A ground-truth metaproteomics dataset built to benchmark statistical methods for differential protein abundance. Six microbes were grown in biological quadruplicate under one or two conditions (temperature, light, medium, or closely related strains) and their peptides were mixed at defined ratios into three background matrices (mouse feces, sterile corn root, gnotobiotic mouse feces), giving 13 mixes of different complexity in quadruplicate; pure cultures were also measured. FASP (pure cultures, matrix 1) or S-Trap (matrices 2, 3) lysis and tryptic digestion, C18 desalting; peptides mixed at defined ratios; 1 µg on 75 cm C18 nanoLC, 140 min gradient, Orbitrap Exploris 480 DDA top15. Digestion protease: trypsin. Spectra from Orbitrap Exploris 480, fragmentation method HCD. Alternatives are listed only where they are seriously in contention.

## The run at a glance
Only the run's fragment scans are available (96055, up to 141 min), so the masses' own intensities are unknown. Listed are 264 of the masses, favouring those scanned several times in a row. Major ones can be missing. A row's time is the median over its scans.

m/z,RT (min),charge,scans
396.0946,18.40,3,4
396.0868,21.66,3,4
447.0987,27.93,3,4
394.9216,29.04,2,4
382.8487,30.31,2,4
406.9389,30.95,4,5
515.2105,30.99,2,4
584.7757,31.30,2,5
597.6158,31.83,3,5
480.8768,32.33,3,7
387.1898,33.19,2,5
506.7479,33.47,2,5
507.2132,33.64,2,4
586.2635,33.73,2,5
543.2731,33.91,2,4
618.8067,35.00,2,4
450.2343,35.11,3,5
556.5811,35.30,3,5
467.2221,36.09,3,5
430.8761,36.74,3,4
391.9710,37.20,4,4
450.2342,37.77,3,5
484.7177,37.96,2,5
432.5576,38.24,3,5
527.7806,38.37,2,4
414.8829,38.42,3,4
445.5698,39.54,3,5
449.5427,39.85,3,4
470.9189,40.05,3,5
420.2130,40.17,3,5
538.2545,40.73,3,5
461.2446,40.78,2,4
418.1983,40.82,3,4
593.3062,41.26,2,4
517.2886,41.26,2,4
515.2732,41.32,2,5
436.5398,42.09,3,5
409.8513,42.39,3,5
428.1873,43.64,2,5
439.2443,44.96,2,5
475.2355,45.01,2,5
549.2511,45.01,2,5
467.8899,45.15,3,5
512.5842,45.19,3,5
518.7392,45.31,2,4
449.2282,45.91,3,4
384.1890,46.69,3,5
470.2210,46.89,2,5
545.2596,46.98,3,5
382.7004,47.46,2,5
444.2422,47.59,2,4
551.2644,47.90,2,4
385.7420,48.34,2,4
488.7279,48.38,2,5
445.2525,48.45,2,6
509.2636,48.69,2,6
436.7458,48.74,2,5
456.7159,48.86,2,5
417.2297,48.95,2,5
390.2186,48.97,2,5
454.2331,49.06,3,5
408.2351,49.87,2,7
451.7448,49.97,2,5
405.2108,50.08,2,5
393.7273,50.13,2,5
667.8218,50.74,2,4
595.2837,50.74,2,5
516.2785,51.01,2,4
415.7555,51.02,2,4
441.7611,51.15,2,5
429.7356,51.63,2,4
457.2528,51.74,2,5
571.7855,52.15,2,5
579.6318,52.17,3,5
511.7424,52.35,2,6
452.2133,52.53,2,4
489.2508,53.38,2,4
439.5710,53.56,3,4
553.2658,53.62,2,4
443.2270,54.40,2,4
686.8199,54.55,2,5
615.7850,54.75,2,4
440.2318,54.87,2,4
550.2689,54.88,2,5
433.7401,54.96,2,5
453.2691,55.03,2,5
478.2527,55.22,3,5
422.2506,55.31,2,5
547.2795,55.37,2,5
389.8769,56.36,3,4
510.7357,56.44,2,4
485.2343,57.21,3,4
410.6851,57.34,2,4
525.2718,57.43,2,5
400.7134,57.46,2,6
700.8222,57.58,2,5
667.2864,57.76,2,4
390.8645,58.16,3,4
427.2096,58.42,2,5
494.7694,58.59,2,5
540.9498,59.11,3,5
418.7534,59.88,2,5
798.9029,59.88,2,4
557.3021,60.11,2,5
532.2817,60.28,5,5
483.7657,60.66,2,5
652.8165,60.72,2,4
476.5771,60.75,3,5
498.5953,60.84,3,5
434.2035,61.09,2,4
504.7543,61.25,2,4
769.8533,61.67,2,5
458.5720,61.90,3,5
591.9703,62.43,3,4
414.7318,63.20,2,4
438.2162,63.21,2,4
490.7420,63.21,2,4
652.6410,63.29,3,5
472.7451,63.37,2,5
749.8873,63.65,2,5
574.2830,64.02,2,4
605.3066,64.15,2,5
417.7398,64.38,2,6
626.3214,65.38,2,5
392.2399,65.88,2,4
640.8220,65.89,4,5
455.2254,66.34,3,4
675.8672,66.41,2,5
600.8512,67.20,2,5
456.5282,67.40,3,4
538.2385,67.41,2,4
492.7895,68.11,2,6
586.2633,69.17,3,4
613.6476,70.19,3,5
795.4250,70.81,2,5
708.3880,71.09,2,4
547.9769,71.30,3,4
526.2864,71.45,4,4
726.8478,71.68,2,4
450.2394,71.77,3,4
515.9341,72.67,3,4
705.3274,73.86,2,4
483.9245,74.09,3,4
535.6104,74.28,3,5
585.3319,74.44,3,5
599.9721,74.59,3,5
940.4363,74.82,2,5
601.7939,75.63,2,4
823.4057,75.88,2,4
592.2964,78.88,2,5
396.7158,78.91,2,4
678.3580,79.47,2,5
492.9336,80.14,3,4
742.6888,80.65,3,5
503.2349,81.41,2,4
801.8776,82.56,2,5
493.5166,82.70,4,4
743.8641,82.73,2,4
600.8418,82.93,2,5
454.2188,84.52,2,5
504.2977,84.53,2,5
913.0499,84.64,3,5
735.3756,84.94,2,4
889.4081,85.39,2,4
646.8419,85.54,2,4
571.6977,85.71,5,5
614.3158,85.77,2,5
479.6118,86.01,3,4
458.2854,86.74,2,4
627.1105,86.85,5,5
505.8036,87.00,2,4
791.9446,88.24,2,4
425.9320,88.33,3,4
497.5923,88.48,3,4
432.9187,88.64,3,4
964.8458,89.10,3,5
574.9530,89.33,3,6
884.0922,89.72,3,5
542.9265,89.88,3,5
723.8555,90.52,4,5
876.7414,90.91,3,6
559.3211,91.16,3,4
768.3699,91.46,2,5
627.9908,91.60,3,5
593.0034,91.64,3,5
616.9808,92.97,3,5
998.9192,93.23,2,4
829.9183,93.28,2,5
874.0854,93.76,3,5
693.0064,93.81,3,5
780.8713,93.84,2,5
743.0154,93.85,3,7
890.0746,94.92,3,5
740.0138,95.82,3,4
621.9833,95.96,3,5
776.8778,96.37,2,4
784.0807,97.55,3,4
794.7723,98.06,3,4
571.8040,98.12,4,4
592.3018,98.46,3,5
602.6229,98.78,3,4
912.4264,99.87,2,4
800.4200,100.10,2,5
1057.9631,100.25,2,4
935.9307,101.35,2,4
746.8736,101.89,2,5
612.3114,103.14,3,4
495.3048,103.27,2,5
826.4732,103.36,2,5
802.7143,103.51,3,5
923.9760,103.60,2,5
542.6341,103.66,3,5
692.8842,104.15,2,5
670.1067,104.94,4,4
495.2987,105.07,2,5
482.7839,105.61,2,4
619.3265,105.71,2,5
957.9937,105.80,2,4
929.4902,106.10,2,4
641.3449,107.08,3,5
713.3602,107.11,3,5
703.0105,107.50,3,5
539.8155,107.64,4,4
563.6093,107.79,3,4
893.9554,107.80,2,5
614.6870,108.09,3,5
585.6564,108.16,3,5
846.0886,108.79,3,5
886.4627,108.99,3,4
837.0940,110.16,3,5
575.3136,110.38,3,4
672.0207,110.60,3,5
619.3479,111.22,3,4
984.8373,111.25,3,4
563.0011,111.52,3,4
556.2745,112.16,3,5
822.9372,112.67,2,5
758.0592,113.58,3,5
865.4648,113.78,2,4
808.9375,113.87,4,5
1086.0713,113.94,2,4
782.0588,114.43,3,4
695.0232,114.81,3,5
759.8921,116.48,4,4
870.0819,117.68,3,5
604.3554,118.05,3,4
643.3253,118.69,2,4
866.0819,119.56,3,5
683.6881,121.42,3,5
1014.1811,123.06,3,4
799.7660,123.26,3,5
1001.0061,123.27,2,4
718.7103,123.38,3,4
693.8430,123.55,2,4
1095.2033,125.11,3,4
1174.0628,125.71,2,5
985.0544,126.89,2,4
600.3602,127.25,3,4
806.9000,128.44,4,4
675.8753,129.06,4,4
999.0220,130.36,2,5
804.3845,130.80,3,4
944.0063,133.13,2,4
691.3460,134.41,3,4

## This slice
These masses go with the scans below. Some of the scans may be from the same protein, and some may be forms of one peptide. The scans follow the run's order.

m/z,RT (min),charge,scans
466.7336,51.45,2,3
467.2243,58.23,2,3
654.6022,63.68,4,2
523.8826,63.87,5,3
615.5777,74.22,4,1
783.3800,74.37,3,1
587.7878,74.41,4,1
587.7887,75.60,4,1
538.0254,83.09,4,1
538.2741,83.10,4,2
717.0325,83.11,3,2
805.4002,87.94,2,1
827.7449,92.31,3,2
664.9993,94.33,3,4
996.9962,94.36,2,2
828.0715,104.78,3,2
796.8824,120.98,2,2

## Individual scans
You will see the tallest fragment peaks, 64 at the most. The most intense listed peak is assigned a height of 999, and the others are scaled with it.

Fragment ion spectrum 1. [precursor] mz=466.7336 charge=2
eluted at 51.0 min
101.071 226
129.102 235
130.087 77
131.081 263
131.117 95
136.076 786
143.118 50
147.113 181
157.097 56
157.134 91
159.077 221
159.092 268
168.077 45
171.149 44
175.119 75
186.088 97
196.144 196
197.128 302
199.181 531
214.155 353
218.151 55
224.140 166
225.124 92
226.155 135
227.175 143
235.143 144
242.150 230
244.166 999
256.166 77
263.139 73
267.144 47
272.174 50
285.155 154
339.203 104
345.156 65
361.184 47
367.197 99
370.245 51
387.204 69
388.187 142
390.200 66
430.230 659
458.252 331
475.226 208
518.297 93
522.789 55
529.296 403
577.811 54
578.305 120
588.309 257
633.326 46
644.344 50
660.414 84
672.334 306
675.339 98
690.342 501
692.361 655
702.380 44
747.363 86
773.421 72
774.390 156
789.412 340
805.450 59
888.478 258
Ions assigned:
131.081 → a2
159.077 → b2
159.092 → imm W
175.119 → y1
345.156 → b3
361.184 → y3
475.226 → y4
588.309 → y5
774.390 → y6
Best hit: SAWLNGER, probability 0.90
Protein: Aminopeptidase (RL0286, Q1MMM6, Rhizobium johnstonii)
Probable second peptide in the scan: ILQGVVVGDKNEK [z=3] - y1 147.113, b2 227.175, y3 390.200, y4 518.297, y5 633.326, y6 690.342, y7 789.412, y8 888.478

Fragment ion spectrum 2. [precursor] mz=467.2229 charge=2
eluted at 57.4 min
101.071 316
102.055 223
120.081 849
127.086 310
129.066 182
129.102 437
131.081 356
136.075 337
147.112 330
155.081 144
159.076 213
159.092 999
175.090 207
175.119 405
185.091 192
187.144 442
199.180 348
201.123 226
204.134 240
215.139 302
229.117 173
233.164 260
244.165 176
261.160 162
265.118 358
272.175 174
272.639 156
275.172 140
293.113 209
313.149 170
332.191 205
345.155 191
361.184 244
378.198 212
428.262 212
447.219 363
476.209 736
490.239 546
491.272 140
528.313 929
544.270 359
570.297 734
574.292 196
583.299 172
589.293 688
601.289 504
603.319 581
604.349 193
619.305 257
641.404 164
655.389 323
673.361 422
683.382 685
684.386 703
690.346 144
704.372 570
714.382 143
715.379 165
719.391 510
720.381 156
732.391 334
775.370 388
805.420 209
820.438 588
Compared with scan 1, this peptide measures about 0.98 Da heavier. Shared peaks include that scan's b2, b3, y1 and y3. Moved by the same mass: that scan's y4 to 476.209, y5 to 589.293, y6 to 775.370.
Ions assigned:
102.055 → imm E
131.081 → a2
159.076 → b2
159.092 → imm W
175.119 → y1
345.155 → b3
361.184 → y3
476.209 → y4
589.293 → y5
775.370 → y6
Best hit: SAWLN(deam)GER, probability 0.99
Protein: Aminopeptidase (RL0286, Q1MMM6, Rhizobium johnstonii)

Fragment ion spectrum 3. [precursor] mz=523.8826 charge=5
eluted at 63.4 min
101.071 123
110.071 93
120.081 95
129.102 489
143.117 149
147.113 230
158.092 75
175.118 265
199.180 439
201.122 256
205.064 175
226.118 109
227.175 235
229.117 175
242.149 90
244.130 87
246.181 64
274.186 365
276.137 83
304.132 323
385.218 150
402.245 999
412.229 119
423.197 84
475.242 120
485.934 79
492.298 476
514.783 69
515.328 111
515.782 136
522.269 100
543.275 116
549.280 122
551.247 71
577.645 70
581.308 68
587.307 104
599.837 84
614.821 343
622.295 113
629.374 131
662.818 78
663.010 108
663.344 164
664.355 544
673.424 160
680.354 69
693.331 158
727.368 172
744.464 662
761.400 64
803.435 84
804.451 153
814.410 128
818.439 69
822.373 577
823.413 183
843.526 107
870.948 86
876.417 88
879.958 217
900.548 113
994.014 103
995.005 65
Ions assigned:
101.071 → imm Q
110.071 → imm H
158.092 → y1-NH3
175.118 → y1
201.122 → a2
229.117 → b2
274.186 → y2
385.218 → y3-NH3
402.245 → y3
423.197 → b4
515.328 → y4
522.269 → b5
549.280 → b16+++
629.374 → y5
663.010 → b19+++
663.344 → b19+++ M+1
680.354 → b13++
727.368 → y6-NH3
814.410 → b16-H2O++
823.413 → b16++
870.948 → b17-H2O++
879.958 → b17++
994.014 → b19++
Best hit: VEGHVSSTKPLSHQGTLIDNIQVR, probability 0.90
Protein: Aminopeptidase (RL0286, Q1MMM6, Rhizobium johnstonii)
Probable second peptide in the scan: M(ox)GVANSILVK [z=2] - y1 147.113, b2 205.064, y2 246.181, b3 304.132, y6 673.424, y7 744.464, y8 843.526, y9 900.548

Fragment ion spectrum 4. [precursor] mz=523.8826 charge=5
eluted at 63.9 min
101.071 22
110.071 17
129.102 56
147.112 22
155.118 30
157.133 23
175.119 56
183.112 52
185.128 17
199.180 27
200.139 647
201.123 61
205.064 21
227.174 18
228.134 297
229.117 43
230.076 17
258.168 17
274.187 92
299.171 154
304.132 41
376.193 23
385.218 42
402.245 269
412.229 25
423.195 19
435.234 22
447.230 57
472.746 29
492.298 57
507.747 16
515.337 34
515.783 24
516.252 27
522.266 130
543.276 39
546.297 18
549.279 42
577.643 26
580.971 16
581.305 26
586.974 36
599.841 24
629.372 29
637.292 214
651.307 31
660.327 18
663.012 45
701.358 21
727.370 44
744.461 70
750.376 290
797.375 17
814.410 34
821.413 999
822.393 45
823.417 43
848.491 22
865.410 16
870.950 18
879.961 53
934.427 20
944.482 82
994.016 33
Same precursor as scan 3 and at about the same time. Shared peaks include scan 3's b16+++, b17++, b19++, b19+++, y1, y2, y3 and y5.
Ions assigned:
101.071 → imm Q
110.071 → imm H
175.119 → y1
201.123 → a2
229.117 → b2
258.168 → y4++
274.187 → y2
385.218 → y3-NH3
402.245 → y3
423.195 → b4
522.266 → b5
549.279 → b16+++
586.974 → b17+++
629.372 → y5
663.012 → b19+++
727.370 → y6-NH3
797.375 → b8
814.410 → b16-H2O++
823.417 → b16++
870.950 → b17-H2O++
879.961 → b17++
994.016 → b19++
Best hit: VEGHVSSTKPLSHQGTLIDNIQVR, probability 0.90
Protein: Aminopeptidase (RL0286, Q1MMM6, Rhizobium johnstonii)
Probable second peptide in the scan: NIAIDSPYR [z=2] - b2 228.134, b3 299.171, y3 435.234, y5 637.292, y6 750.376, y7 821.413

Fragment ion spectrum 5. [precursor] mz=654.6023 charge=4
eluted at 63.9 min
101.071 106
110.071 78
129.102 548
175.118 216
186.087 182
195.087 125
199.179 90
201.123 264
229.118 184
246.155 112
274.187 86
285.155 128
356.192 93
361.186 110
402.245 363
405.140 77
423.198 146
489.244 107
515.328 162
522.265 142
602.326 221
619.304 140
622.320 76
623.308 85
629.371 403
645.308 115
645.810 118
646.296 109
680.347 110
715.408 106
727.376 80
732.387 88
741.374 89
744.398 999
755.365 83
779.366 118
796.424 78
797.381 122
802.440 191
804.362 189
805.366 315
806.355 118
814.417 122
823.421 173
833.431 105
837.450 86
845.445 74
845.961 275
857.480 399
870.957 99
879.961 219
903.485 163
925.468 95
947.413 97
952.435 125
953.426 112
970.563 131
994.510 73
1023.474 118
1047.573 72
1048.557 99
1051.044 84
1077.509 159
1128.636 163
The same neutral mass as scan 3, in a different charge state and at about the same time. Recurring here: scan 3's b13++, b16++, b17++, y1, y2, y3, y4 and y5.
Ions assigned:
101.071 → imm Q
110.071 → imm H
175.118 → y1
186.087 → QG internal
195.087 → GH internal
201.123 → a2
229.118 → b2
274.187 → y2
356.192 → NIQ internal
402.245 → y3
423.198 → b4
515.328 → y4
522.265 → b5
629.371 → y5
680.347 → b13++
727.376 → y6-NH3
732.387 → y13-NH3++
744.398 → y6
779.366 → b8-H2O
796.424 → y22+++
797.381 → b8
823.421 → b16++
837.450 → y15-NH3++
845.961 → y15++
857.480 → y7
870.957 → b17-H2O++
879.961 → b17++
925.468 → b9
970.563 → y8
1047.573 → y19++
1051.044 → b20++
1128.636 → y10
Best hit: VEGHVSSTKPLSHQGTLIDNIQVR, probability 0.99
Protein: Aminopeptidase (RL0286, Q1MMM6, Rhizobium johnstonii)
Probable second peptide in the scan: AGEM(ox)TSILQDAR [z=2] - y2 246.155, b4 405.140, y4 489.244, y5 602.326, y6 715.408, y7 802.440, y8 903.485

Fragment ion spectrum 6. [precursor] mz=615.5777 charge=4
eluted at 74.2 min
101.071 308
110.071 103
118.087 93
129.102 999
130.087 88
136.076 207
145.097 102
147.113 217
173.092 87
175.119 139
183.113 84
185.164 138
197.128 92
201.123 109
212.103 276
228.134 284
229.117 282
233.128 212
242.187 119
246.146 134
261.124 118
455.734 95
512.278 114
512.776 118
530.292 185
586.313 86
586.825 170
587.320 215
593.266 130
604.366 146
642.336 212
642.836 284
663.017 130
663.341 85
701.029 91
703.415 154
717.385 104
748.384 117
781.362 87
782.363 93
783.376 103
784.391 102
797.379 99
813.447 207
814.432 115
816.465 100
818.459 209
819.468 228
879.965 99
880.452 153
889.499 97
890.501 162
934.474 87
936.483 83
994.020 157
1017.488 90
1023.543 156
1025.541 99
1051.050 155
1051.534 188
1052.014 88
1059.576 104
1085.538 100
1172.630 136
Compared with scan 3, the neutral mass is about 156.09 Da lighter. The peaks in common include that scan's b2, b17++, b19++ and b19+++. Moved by the same mass: scan 3's y2 to 118.087 (y1 here), y3 to 246.146 (y2 here).
Ions assigned:
101.071 → imm Q
110.071 → imm H
118.087 → y1
201.123 → a2
212.103 → b4++
228.134 → y2-H2O
229.117 → b2
246.146 → y2
663.017 → b19+++
701.029 → b20+++
797.379 → b8
879.965 → b17++
994.020 → b19++
1051.050 → b20++
Best hit: VEGHVSSTKPLSHQGTLIDNIQV, probability 0.90
Protein: Aminopeptidase (RL0286, Q1MMM6, Rhizobium johnstonii)

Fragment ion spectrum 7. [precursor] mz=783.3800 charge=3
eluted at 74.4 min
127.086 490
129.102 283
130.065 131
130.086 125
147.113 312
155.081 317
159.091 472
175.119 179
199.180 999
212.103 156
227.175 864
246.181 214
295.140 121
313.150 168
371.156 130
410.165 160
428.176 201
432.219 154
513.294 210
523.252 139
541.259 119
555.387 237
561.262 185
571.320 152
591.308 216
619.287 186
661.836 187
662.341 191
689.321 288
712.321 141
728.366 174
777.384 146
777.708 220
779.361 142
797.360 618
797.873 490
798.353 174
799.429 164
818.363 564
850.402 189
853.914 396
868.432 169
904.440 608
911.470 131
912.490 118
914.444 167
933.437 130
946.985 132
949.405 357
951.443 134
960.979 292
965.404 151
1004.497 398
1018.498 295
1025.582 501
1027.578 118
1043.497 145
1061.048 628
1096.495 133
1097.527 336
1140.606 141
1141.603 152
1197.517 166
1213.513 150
Ions assigned:
127.086 → a2
129.102 → y1-H2O
130.086 → y1-NH3
147.113 → y1
155.081 → b2
159.091 → imm W
212.103 → b3
295.140 → b4-H2O
313.150 → b4
371.156 → PGTD internal
410.165 → b5-H2O
428.176 → b5
523.252 → b6-H2O
541.259 → b6
591.308 → y7
619.287 → y12++
712.321 → y14++
728.366 → y8
777.708 → precursor-NH3+++
853.914 → y17++
904.440 → y18++
914.444 → y9
960.979 → y19++
1018.498 → y20++
1043.497 → y10
1097.527 → y22++
Best hit: GPGTDLTIGLADGHEWHGGASTAK, probability 0.99
Protein: Aminopeptidase (RL0286, Q1MMM6, Rhizobium johnstonii)
Probable second peptide in the scan: IGEVHDGAATMDWM(ox)EQEQER [z=3] - y1 175.119, y3 432.219, y4 561.262, y5 689.321, b8 779.361, y6 818.363, b9 850.402, y7 965.404, b12 1197.517

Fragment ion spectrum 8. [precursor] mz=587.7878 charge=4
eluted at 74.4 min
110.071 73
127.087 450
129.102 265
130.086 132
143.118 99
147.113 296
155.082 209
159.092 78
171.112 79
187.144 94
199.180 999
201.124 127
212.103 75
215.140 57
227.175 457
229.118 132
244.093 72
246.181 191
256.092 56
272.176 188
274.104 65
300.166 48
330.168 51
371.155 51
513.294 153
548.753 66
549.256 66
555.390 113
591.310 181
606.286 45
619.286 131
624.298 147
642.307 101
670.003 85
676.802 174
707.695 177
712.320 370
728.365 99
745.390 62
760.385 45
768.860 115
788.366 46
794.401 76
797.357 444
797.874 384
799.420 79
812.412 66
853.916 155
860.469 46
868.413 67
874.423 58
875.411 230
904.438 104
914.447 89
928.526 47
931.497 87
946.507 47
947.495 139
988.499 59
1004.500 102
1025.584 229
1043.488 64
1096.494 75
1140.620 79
Same neutral mass as scan 7, in a different charge state and at about the same time. The peaks in common include scan 7's y7, y8, y9, y10, y12++, y14++, y17++ and y18++.
Ions assigned:
110.071 → imm H
127.087 → a2
129.102 → y1-H2O
130.086 → y1-NH3
147.113 → y1
155.082 → b2
159.092 → imm W
201.124 → y2-NH3
212.103 → b3
244.093 → ADG internal
256.092 → GTD-H2O internal
274.104 → GTD internal
330.168 → TDL internal
371.155 → PGTD internal
591.310 → y7
619.286 → y12++
624.298 → b7-H2O
642.307 → b7
676.802 → y13++
712.320 → y14++
728.365 → y8
768.860 → y15++
788.366 → y16-H2O++
794.401 → b9-H2O
812.412 → b9
853.916 → y17++
904.438 → y18++
914.447 → y9
1043.488 → y10
Best hit: GPGTDLTIGLADGHEWHGGASTAK, probability 0.99
Protein: Aminopeptidase (RL0286, Q1MMM6, Rhizobium johnstonii)

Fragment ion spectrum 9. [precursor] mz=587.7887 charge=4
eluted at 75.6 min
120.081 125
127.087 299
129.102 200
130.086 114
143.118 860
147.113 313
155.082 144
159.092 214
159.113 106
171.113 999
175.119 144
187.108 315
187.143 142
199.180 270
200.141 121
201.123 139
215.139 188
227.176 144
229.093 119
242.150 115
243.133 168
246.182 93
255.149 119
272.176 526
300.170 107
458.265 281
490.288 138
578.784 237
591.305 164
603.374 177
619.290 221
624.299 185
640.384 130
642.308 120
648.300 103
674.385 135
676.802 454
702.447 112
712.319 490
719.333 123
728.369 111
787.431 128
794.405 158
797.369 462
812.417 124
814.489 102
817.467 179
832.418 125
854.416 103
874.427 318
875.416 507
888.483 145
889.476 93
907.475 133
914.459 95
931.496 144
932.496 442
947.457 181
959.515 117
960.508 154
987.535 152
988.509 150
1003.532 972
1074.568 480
Same precursor as scan 8. Shared peaks include scan 8's b9, y1, y7, y8, y9, y12++, y13++ and y14++.
Ions assigned:
127.087 → a2
129.102 → y1-H2O
130.086 → y1-NH3
147.113 → y1
155.082 → b2
159.092 → imm W
200.141 → y2-H2O
201.123 → y2-NH3
242.150 → GLA internal
591.305 → y7
619.290 → y12++
624.299 → b7-H2O
642.308 → b7
648.300 → b20+++
676.802 → y13++
712.319 → y14++
728.369 → y8
794.405 → b9-H2O
797.369 → y16++
812.417 → b9
907.475 → b10-H2O
914.459 → y9
Best hit: GPGTDLTIGLADGHEWHGGASTAK, probability 0.99
Protein: Aminopeptidase (RL0286, Q1MMM6, Rhizobium johnstonii)

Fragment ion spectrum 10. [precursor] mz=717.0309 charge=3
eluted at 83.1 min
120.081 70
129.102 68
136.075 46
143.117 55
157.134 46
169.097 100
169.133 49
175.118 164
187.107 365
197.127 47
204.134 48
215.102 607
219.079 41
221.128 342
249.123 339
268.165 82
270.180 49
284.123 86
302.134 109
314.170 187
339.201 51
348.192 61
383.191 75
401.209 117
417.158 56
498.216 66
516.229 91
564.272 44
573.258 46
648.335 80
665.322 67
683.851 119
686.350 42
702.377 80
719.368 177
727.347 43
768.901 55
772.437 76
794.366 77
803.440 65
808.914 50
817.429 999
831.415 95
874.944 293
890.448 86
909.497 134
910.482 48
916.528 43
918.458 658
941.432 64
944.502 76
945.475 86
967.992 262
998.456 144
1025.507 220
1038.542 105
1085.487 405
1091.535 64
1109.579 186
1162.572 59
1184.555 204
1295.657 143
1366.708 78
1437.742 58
Ions assigned:
169.133 → PV-CO internal
175.118 → y1
187.107 → a2
197.127 → PV internal
215.102 → b2
268.165 → PVA internal
284.123 → DVS-H2O internal
302.134 → DVS internal
314.170 → b3
339.201 → PVAA internal
383.191 → b4-H2O
417.158 → DVSD internal
498.216 → b5-H2O
516.229 → b5
648.335 → y11++
683.851 → y12++
719.368 → y13++
768.901 → y14++
772.437 → y7
808.914 → y15-NH3++
817.429 → y15++
874.944 → y16++
909.497 → y8
918.458 → y17++
967.992 → y18++
1025.507 → y19++
1038.542 → y9
1109.579 → y10
1295.657 → y11
1437.742 → y13
Best hit: VDVSDPVAAWAEHNANLGKR, probability 0.99
Protein: Aminopeptidase (RL0286, Q1MMM6, Rhizobium johnstonii)
Probable second peptide in the scan: TFVSGFETYPER [z=2] - b2 249.123, b3 348.192, y5 665.322, y6 794.366, y7 941.432, y8 998.456, y9 1085.487, y10 1184.555

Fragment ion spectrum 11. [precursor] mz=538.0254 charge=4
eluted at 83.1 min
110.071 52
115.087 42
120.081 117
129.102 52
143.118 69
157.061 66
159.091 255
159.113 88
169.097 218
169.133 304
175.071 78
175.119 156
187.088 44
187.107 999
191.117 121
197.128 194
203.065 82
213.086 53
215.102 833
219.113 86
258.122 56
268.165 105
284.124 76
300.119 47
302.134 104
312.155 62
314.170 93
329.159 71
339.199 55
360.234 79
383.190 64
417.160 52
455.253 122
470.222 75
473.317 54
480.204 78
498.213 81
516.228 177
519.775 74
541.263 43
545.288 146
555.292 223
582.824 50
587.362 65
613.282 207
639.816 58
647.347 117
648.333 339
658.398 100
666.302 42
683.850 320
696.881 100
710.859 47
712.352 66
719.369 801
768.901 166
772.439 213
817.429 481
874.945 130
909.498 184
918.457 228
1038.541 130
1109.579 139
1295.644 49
The same neutral mass as scan 10, at another charge and at about the same time. Recurring here: that scan's y10, y11++, y12++, y13++, y14++, y15++, y16++ and y17++.
Ions assigned:
110.071 → imm H
159.091 → imm W
169.133 → PV-CO internal
175.071 → SD-CO internal
175.119 → y1
187.107 → a2
197.128 → PV internal
203.065 → SD internal
213.086 → DP internal
215.102 → b2
258.122 → AW internal
268.165 → PVA internal
284.124 → DVS-H2O internal
300.119 → SDP internal
302.134 → DVS internal
312.155 → DPV internal
314.170 → b3
329.159 → AAW internal
339.199 → PVAA internal
360.234 → y3
383.190 → b4-H2O
417.160 → DVSD internal
455.253 → y8++
473.317 → y4
498.213 → b5-H2O
516.228 → b5
519.775 → y9++
545.288 → y15+++
555.292 → y10++
587.362 → y5
613.282 → b6
639.816 → y11-NH3++
648.333 → y11++
658.398 → y6
683.850 → y12++
710.859 → y13-NH3++
712.352 → b7
719.369 → y13++
768.901 → y14++
772.439 → y7
817.429 → y15++
874.945 → y16++
909.498 → y8
918.457 → y17++
1038.541 → y9
1109.579 → y10
Best hit: VDVSDPVAAWAEHNANLGKR, probability 0.99
Protein: Aminopeptidase (RL0286, Q1MMM6, Rhizobium johnstonii)

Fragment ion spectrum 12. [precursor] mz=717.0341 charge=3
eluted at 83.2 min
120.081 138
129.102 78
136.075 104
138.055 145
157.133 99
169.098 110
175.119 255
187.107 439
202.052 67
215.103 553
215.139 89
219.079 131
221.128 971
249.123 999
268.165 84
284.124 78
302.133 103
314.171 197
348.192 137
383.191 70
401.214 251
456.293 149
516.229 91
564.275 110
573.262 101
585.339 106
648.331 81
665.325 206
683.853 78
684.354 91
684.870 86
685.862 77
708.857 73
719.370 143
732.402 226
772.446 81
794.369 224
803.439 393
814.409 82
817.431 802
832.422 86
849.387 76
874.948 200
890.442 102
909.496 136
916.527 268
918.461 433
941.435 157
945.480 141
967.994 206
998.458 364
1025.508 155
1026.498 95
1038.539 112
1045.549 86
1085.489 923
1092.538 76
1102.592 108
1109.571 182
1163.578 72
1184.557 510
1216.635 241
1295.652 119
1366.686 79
The same neutral mass as scan 11, at another charge and at about the same time. The peaks in common include that scan's y9, y10, y11++, y12++, y13++, y15++, y16++ and y17++.
Ions assigned:
175.119 → y1
187.107 → a2
215.103 → b2
268.165 → PVA internal
284.124 → DVS-H2O internal
302.133 → DVS internal
314.171 → b3
383.191 → b4-H2O
456.293 → y4-NH3
516.229 → b5
648.331 → y11++
683.853 → y12++
684.354 → y12++ M+1
719.370 → y13++
772.446 → y7
817.431 → y15++
874.948 → y16++
909.496 → y8
918.461 → y17++
967.994 → y18++
1025.508 → y19++
1038.539 → y9
1109.571 → y10
1295.652 → y11
1366.686 → y12
Best hit: VDVSDPVAAWAEHNANLGKR, probability 0.99
Protein: Aminopeptidase (RL0286, Q1MMM6, Rhizobium johnstonii)
Probable second peptide in the scan: TFVSGFETYPER [z=2] - b2 249.123, b3 348.192, y3 401.214, y4 564.275, y5 665.325, y6 794.369, y7 941.435, y8 998.458, y9 1085.489, y10 1184.557

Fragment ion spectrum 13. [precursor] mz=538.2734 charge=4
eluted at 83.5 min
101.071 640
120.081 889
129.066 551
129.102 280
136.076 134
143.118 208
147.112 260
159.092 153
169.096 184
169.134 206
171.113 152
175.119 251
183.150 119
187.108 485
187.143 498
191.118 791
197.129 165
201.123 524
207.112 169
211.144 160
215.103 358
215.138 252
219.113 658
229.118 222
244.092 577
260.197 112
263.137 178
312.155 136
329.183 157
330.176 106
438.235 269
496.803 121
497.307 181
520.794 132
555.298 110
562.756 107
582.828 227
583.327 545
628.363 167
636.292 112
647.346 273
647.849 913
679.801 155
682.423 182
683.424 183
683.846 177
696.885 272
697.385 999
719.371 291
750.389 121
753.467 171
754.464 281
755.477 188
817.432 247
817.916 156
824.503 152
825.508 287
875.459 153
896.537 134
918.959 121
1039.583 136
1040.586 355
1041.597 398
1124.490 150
Ions assigned:
159.092 → imm W
175.119 → y1
187.108 → a2
215.103 → b2
555.298 → y10++
683.846 → y12++
719.371 → y13++
817.432 → y15++
Best hit: VDVSDPVAAWAEHNANLGKR selected as M+1, probability 0.85; something unlisted, probability 0.15
Protein: Aminopeptidase (RL0286, Q1MMM6, Rhizobium johnstonii)

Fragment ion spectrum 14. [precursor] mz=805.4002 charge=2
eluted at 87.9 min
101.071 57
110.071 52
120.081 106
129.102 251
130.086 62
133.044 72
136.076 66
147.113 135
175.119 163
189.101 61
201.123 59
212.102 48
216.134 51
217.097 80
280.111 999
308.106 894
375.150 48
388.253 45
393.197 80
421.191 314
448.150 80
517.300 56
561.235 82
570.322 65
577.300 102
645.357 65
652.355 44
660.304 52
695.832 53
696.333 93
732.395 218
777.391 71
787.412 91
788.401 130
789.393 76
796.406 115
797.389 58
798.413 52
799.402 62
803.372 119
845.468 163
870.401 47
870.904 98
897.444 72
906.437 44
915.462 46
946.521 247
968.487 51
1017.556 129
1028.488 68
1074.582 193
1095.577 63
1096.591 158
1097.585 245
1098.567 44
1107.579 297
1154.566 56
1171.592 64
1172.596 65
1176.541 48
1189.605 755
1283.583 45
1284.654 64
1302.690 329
Ions assigned:
101.071 → imm Q
120.081 → imm F
129.102 → y1-H2O
130.086 → y1-NH3
133.044 → a1
147.113 → y1
201.123 → LS internal
280.111 → a2
308.106 → b2
388.253 → y3
393.197 → a3
421.191 → b3
517.300 → y4
645.357 → y5
732.395 → y6
845.468 → y7
946.521 → y8
1017.556 → y9
1074.582 → y10
1171.592 → y11-H2O
1172.596 → y11-H2O M+1
1189.605 → y11
1302.690 → y12
Best hit: C(cam)FLDGATLSQEQIK, probability 0.99
Protein: Aminopeptidase (RL0286, Q1MMM6, Rhizobium johnstonii)

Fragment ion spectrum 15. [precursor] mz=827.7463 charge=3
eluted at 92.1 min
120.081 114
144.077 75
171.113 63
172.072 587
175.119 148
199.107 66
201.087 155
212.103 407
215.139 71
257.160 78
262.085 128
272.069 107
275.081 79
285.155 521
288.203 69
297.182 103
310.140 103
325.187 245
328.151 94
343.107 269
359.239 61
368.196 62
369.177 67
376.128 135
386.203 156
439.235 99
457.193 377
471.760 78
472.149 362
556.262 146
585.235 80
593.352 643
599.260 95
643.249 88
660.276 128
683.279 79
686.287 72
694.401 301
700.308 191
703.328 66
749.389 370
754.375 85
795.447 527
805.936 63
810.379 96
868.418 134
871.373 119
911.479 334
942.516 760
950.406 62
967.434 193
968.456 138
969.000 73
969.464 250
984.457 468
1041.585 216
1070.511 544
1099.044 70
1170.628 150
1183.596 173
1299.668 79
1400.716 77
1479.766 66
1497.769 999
Ions assigned:
120.081 → imm F
144.077 → a2
171.113 → GI internal
172.072 → b2
175.119 → y1
199.107 → PT internal
212.103 → NP internal
215.139 → IT internal
257.160 → a3
262.085 → TC(cam) internal
275.081 → C(cam)N internal
285.155 → b3
288.203 → y2
297.182 → y5++
310.140 → PTE-H2O internal
325.187 → PNI internal
328.151 → PTE internal
359.239 → y3
368.196 → b4-H2O
369.177 → b4-NH3
376.128 → TC(cam)N internal
386.203 → b4
457.193 → PTEE internal
471.760 → y8++
556.262 → PTEEV internal
593.352 → y5
643.249 → b6-NH3
660.276 → b6
694.401 → y6
703.328 → PTEEVF internal
749.389 → y13++
795.447 → y7
805.936 → y14++
871.373 → b8
911.479 → y16++
942.516 → y8
967.434 → b9-NH3
984.457 → b9
1041.585 → y9
1099.044 → y19++
1170.628 → y10
1299.668 → y11
1400.716 → y12
1479.766 → y13-H2O
1497.769 → y13
Best hit: NGITC(cam)NPNIPTEEVFTTPHALR, probability 0.99
Protein: Aminopeptidase (RL0286, Q1MMM6, Rhizobium johnstonii)

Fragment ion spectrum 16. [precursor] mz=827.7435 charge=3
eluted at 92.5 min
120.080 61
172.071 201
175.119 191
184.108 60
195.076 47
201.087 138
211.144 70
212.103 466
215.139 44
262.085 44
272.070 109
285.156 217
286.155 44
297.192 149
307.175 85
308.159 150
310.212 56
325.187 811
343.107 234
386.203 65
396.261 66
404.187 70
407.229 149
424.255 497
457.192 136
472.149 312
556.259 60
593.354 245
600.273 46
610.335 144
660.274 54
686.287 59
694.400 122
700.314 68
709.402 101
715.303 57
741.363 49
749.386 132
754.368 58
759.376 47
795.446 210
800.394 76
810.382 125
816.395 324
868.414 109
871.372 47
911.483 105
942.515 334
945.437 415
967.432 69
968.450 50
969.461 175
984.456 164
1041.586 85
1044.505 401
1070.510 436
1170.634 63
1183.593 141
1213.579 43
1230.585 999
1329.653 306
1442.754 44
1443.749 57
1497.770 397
Same precursor as scan 15 and at about the same time. The peaks in common include scan 15's y6, y7, y8, y9, y10, y13, y13++ and y16++.
Ions assigned:
120.080 → imm F
172.071 → b2
175.119 → y1
285.156 → b3
386.203 → b4
457.192 → PTEE internal
556.259 → PTEEV internal
593.354 → y5
660.274 → b6
694.400 → y6
749.386 → y13++
795.446 → y7
871.372 → b8
911.483 → y16++
942.515 → y8
967.432 → b9-NH3
984.456 → b9
1041.586 → y9
1170.634 → y10
1497.770 → y13
Best hit: NGITC(cam)NPNIPTEEVFTTPHALR, probability 0.99
Protein: Aminopeptidase (RL0286, Q1MMM6, Rhizobium johnstonii)
Probable second peptide in the scan: NPLVWVEGNQINDR [z=2] - b2 212.103, b3 325.187, y3 404.187, b4 424.255, b5 610.335, b6 709.402, y6 759.376, y7 816.395, y8 945.437, y9 1044.505, y10 1230.585, y11 1329.653

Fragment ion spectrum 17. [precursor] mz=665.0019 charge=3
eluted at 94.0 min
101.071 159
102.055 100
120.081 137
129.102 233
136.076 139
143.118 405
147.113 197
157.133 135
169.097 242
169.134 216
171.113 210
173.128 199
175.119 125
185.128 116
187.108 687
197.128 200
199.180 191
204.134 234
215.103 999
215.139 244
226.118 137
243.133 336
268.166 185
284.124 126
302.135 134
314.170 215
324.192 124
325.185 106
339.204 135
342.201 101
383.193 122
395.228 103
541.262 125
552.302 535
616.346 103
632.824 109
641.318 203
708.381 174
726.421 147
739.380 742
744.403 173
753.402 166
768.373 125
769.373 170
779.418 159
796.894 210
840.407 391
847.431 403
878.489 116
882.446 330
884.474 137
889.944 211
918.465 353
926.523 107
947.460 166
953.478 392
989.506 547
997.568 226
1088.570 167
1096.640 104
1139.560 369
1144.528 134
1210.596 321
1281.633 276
Relative to scan 10, this peptide measures about 156.09 Da lighter. The peaks in common include that scan's b2 and b3. Moved by the same mass: that scan's y7 to 616.346 (y6 here), y8 to 753.402 (y7 here), y9 to 882.446 (y8 here), y10 to 953.478 (y9 here), y11 to 1139.560 (y10 here).
Ions assigned:
102.055 → imm E
129.102 → y1-H2O
143.118 → VA-CO internal
147.113 → y1
169.134 → PV-CO internal
171.113 → VA internal
187.108 → a2
197.128 → PV internal
204.134 → y2
215.103 → b2
268.166 → PVA internal
284.124 → DVS-H2O internal
302.135 → DVS internal
314.170 → b3
339.204 → PVAA internal
383.193 → b4-H2O
616.346 → y6
641.318 → y12++
739.380 → y14++
753.402 → y7
796.894 → y15++
840.407 → y16++
882.446 → y8
889.944 → y17++
947.460 → y18++
953.478 → y9
1139.560 → y10
1210.596 → y11
1281.633 → y12
Best hit: VDVSDPVAAWAEHNANLGK, probability 0.90
Protein: Aminopeptidase (RL0286, Q1MMM6, Rhizobium johnstonii)
Probable second peptide in the scan: ELVAAGDWAGITK [z=2] - b2 243.133, b3 342.201, y8 847.431, y9 918.465, y10 989.506, y11 1088.570

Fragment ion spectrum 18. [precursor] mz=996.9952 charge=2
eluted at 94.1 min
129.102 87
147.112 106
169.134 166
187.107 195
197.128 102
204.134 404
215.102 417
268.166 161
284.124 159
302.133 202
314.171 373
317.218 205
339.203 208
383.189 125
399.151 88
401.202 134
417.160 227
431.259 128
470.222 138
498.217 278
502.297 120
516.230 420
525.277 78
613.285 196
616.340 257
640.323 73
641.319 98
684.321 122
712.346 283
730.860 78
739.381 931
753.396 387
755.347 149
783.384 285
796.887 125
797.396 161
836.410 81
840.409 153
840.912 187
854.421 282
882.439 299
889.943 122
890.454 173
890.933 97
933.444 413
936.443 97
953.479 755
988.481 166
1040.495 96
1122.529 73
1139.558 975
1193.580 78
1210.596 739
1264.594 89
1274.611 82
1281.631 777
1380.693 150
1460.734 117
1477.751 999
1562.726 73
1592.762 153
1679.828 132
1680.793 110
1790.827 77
The same neutral mass as scan 17, in a different charge state and at about the same time. Recurring here: that scan's y10, y11, y12, y12++, y14++, y15++, y16++ and y17++.
Ions assigned:
129.102 → y1-H2O
147.112 → y1
169.134 → PV-CO internal
187.107 → a2
197.128 → PV internal
204.134 → y2
215.102 → b2
268.166 → PVA internal
284.124 → DVS-H2O internal
302.133 → DVS internal
314.171 → b3
317.218 → y3
339.203 → PVAA internal
383.189 → b4-H2O
401.202 → b4
417.160 → DVSD internal
431.259 → y4
498.217 → b5-H2O
502.297 → y5
516.230 → b5
525.277 → PVAAW internal
613.285 → b6
616.340 → y6
641.319 → y12++
712.346 → b7
730.860 → y14-NH3++
739.381 → y14++
753.396 → y7
783.384 → b8
796.887 → y15++
797.396 → y15++ M+1
836.410 → b9-H2O
840.409 → y16++
840.912 → y16++ M+1
854.421 → b9
882.439 → y8
889.943 → y17++
936.443 → y9-NH3
953.479 → y9
988.481 → precursor-NH3++
1040.495 → b10
1122.529 → y10-NH3
1139.558 → y10
1193.580 → y11-NH3
1210.596 → y11
1264.594 → y12-NH3
1281.631 → y12
1380.693 → y13
1460.734 → y14-NH3
1477.751 → y14
1562.726 → b15
1592.762 → y15
1679.828 → y16
Best hit: VDVSDPVAAWAEHNANLGK, probability 0.99
Protein: Aminopeptidase (RL0286, Q1MMM6, Rhizobium johnstonii)

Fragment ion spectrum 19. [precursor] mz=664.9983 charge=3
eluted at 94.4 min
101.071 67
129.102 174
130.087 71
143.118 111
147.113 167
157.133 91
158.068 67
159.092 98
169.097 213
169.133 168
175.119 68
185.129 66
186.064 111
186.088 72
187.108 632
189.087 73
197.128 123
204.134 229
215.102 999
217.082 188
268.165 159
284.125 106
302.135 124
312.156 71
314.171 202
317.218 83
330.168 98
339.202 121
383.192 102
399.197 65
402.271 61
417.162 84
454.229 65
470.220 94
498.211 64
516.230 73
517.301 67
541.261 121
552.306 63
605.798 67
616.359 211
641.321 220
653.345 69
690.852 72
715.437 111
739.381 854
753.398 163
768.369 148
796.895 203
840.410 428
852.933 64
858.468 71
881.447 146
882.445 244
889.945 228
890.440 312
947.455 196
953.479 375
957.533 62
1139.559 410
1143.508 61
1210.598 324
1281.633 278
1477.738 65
The same neutral mass as scan 18, in a different charge state and at about the same time. Recurring here: that scan's y10, y11, y12, y12++, y14++, y15++, y16++ and y17++.
Ions assigned:
129.102 → y1-H2O
130.087 → y1-NH3
147.113 → y1
159.092 → imm W
169.133 → PV-CO internal
186.088 → NA internal
187.108 → a2
197.128 → PV internal
204.134 → y2
215.102 → b2
268.165 → PVA internal
284.125 → DVS-H2O internal
302.135 → DVS internal
312.156 → DPV internal
314.171 → b3
317.218 → y3
339.202 → PVAA internal
383.192 → b4-H2O
417.162 → DVSD internal
516.230 → b5
605.798 → y11++
641.321 → y12++
690.852 → y13++
739.381 → y14++
753.398 → y7
796.895 → y15++
840.410 → y16++
882.445 → y8
889.945 → y17++
890.440 → y17++ M+1
947.455 → y18++
953.479 → y9
1139.559 → y10
1210.598 → y11
1281.633 → y12
Best hit: VDVSDPVAAWAEHNANLGK, probability 0.99
Protein: Aminopeptidase (RL0286, Q1MMM6, Rhizobium johnstonii)

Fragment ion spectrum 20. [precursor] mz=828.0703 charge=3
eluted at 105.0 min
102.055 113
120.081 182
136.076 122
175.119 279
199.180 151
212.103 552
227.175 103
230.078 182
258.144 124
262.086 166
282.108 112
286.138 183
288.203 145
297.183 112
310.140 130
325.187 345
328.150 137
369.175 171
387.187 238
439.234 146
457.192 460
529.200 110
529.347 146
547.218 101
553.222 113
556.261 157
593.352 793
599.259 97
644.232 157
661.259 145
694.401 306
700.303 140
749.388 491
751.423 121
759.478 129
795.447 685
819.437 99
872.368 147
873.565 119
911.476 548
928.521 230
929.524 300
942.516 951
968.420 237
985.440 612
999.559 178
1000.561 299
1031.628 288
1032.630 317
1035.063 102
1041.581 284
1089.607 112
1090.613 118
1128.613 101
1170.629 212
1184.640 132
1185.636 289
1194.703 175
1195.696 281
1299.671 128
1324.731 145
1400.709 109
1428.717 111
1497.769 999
Relative to scan 15, this peptide measures about 0.97 Da heavier. Shared peaks include that scan's y8, y9, y10, y11, y12, y13, y13++ and y16++. Moved by the same mass: scan 15's b6 to 661.259, b9 to 985.440.
Ions assigned:
102.055 → imm E
120.081 → imm F
175.119 → y1
212.103 → NP internal
258.144 → a3
262.086 → TC(cam) internal
286.138 → b3
288.203 → y2
297.183 → y5++
310.140 → PTE-H2O internal
325.187 → PNI internal
328.150 → PTE internal
369.175 → b4-H2O
387.187 → b4
457.192 → PTEE internal
547.218 → b5
556.261 → PTEEV internal
593.352 → y5
644.232 → b6-NH3
661.259 → b6
694.401 → y6
749.388 → y13++
795.447 → y7
911.476 → y16++
942.516 → y8
968.420 → b9-NH3
985.440 → b9
1041.581 → y9
1170.629 → y10
1299.671 → y11
1400.709 → y12
1497.769 → y13
Best hit: N(deam)GITC(cam)NPNIPTEEVFTTPHALR, probability 0.98
Protein: Aminopeptidase (RL0286, Q1MMM6, Rhizobium johnstonii)

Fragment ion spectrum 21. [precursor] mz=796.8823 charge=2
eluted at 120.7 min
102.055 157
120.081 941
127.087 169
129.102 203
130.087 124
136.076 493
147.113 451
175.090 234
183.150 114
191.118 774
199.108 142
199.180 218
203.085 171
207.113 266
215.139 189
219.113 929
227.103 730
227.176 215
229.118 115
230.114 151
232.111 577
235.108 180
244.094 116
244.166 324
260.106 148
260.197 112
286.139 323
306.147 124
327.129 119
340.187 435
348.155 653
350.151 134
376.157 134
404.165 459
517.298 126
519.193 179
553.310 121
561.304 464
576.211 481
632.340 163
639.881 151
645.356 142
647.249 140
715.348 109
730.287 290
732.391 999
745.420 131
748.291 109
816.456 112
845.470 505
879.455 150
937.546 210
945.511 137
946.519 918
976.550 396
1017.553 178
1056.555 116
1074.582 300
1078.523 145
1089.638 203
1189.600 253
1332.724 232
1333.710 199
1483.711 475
Compared with scan 14, the neutral mass is about 17.04 Da lighter. Recurring here: that scan's y4, y5, y6, y7, y8, y9, y10 and y11. Moved by the same mass: that scan's b3 to 404.165.
Ions assigned:
102.055 → imm E
120.081 → imm F
129.102 → y1-H2O
130.087 → y1-NH3
147.113 → y1
230.114 → GAT internal
244.094 → DGA internal
260.197 → y2
286.139 → LDG internal
404.165 → b3
517.298 → y4
519.193 → b4
576.211 → b5
645.356 → y5
647.249 → b6
730.287 → b7-H2O
732.391 → y6
748.291 → b7
845.470 → y7
946.519 → y8
1017.553 → y9
1056.555 → y10-H2O
1074.582 → y10
1189.600 → y11
Best hit: C(pyrocam)FLDGATLSQEQIK, probability 0.70; something unlisted, probability 0.30
Protein: Aminopeptidase (RL0286, Q1MMM6, Rhizobium johnstonii), if the peptide is right

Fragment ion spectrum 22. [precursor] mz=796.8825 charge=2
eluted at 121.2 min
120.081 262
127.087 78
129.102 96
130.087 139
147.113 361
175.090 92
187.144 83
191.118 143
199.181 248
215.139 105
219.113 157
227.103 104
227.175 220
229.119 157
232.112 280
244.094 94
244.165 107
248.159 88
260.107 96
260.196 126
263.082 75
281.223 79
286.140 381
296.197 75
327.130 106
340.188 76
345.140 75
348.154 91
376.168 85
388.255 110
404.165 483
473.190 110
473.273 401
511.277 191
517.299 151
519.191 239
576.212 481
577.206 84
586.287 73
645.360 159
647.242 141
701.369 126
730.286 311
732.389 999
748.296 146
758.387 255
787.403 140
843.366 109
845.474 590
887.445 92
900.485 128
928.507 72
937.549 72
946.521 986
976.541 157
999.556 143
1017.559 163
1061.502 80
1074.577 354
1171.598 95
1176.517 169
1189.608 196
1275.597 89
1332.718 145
Relative to scan 14, this peptide measures about 17.04 Da lighter. Recurring here: scan 14's y4, y5, y6, y7, y8, y9, y10 and y11. Moved by the same mass: that scan's b3 to 404.165.
Ions assigned:
120.081 → imm F
129.102 → y1-H2O
130.087 → y1-NH3
147.113 → y1
187.144 → TL-CO internal
215.139 → TL internal
229.119 → LD internal
244.094 → DGA internal
260.196 → y2
263.082 → a2
286.140 → LDG internal
327.130 → SQE-H2O internal
345.140 → SQE internal
376.168 → a3
388.255 → y3
404.165 → b3
517.299 → y4
519.191 → b4
576.212 → b5
645.360 → y5
730.286 → b7-H2O
732.389 → y6
748.296 → b7
843.366 → b8-H2O
845.474 → y7
928.507 → y8-H2O
946.521 → y8
999.556 → y9-H2O
1017.559 → y9
1074.577 → y10
1171.598 → y11-H2O
1189.608 → y11
Best hit: C(pyrocam)FLDGATLSQEQIK, probability 0.70; something unlisted, probability 0.30
Protein: Aminopeptidase (RL0286, Q1MMM6, Rhizobium johnstonii), if the peptide is right

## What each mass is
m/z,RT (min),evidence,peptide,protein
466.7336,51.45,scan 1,SAWLNGER,Aminopeptidase (Q1MMM6)
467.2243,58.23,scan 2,SAWLN(deam)GER,Aminopeptidase (Q1MMM6)
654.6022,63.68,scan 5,VEGHVSSTKPLSHQGTLIDNIQVR,Aminopeptidase (Q1MMM6)
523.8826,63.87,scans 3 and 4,VEGHVSSTKPLSHQGTLIDNIQVR,Aminopeptidase (Q1MMM6)
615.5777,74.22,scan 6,VEGHVSSTKPLSHQGTLIDNIQV,Aminopeptidase (Q1MMM6)
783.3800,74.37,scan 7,GPGTDLTIGLADGHEWHGGASTAK,Aminopeptidase (Q1MMM6)
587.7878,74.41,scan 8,GPGTDLTIGLADGHEWHGGASTAK,Aminopeptidase (Q1MMM6)
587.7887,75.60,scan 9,GPGTDLTIGLADGHEWHGGASTAK,Aminopeptidase (Q1MMM6)
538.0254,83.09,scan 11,VDVSDPVAAWAEHNANLGKR,Aminopeptidase (Q1MMM6)
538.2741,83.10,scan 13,VDVSDPVAAWAEHNANLGKR selected as M+1,Aminopeptidase (Q1MMM6)
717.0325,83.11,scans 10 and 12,VDVSDPVAAWAEHNANLGKR,Aminopeptidase (Q1MMM6)
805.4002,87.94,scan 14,C(cam)FLDGATLSQEQIK,Aminopeptidase (Q1MMM6)
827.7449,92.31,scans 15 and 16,NGITC(cam)NPNIPTEEVFTTPHALR,Aminopeptidase (Q1MMM6)
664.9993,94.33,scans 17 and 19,VDVSDPVAAWAEHNANLGK,Aminopeptidase (Q1MMM6)
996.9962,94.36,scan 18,VDVSDPVAAWAEHNANLGK,Aminopeptidase (Q1MMM6)
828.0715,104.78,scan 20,N(deam)GITC(cam)NPNIPTEEVFTTPHALR,Aminopeptidase (Q1MMM6)
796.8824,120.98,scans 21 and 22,C(pyrocam)FLDGATLSQEQIK (uncertain),"Aminopeptidase (Q1MMM6), if the peptide is right"

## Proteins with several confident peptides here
- Scans 1, 2, 3, 4, 5, 6, 7, 8, 9, 10, 11, 12, 13, 14, 15, 16, 17, 18, 19 and 20: 8 peptides of Aminopeptidase (RL0286, Q1MMM6, Rhizobium johnstonii). These scans cover residues 187-214, 222-291 and 363-376 of its 417 residues. Scans 21 and 22 may belong here too.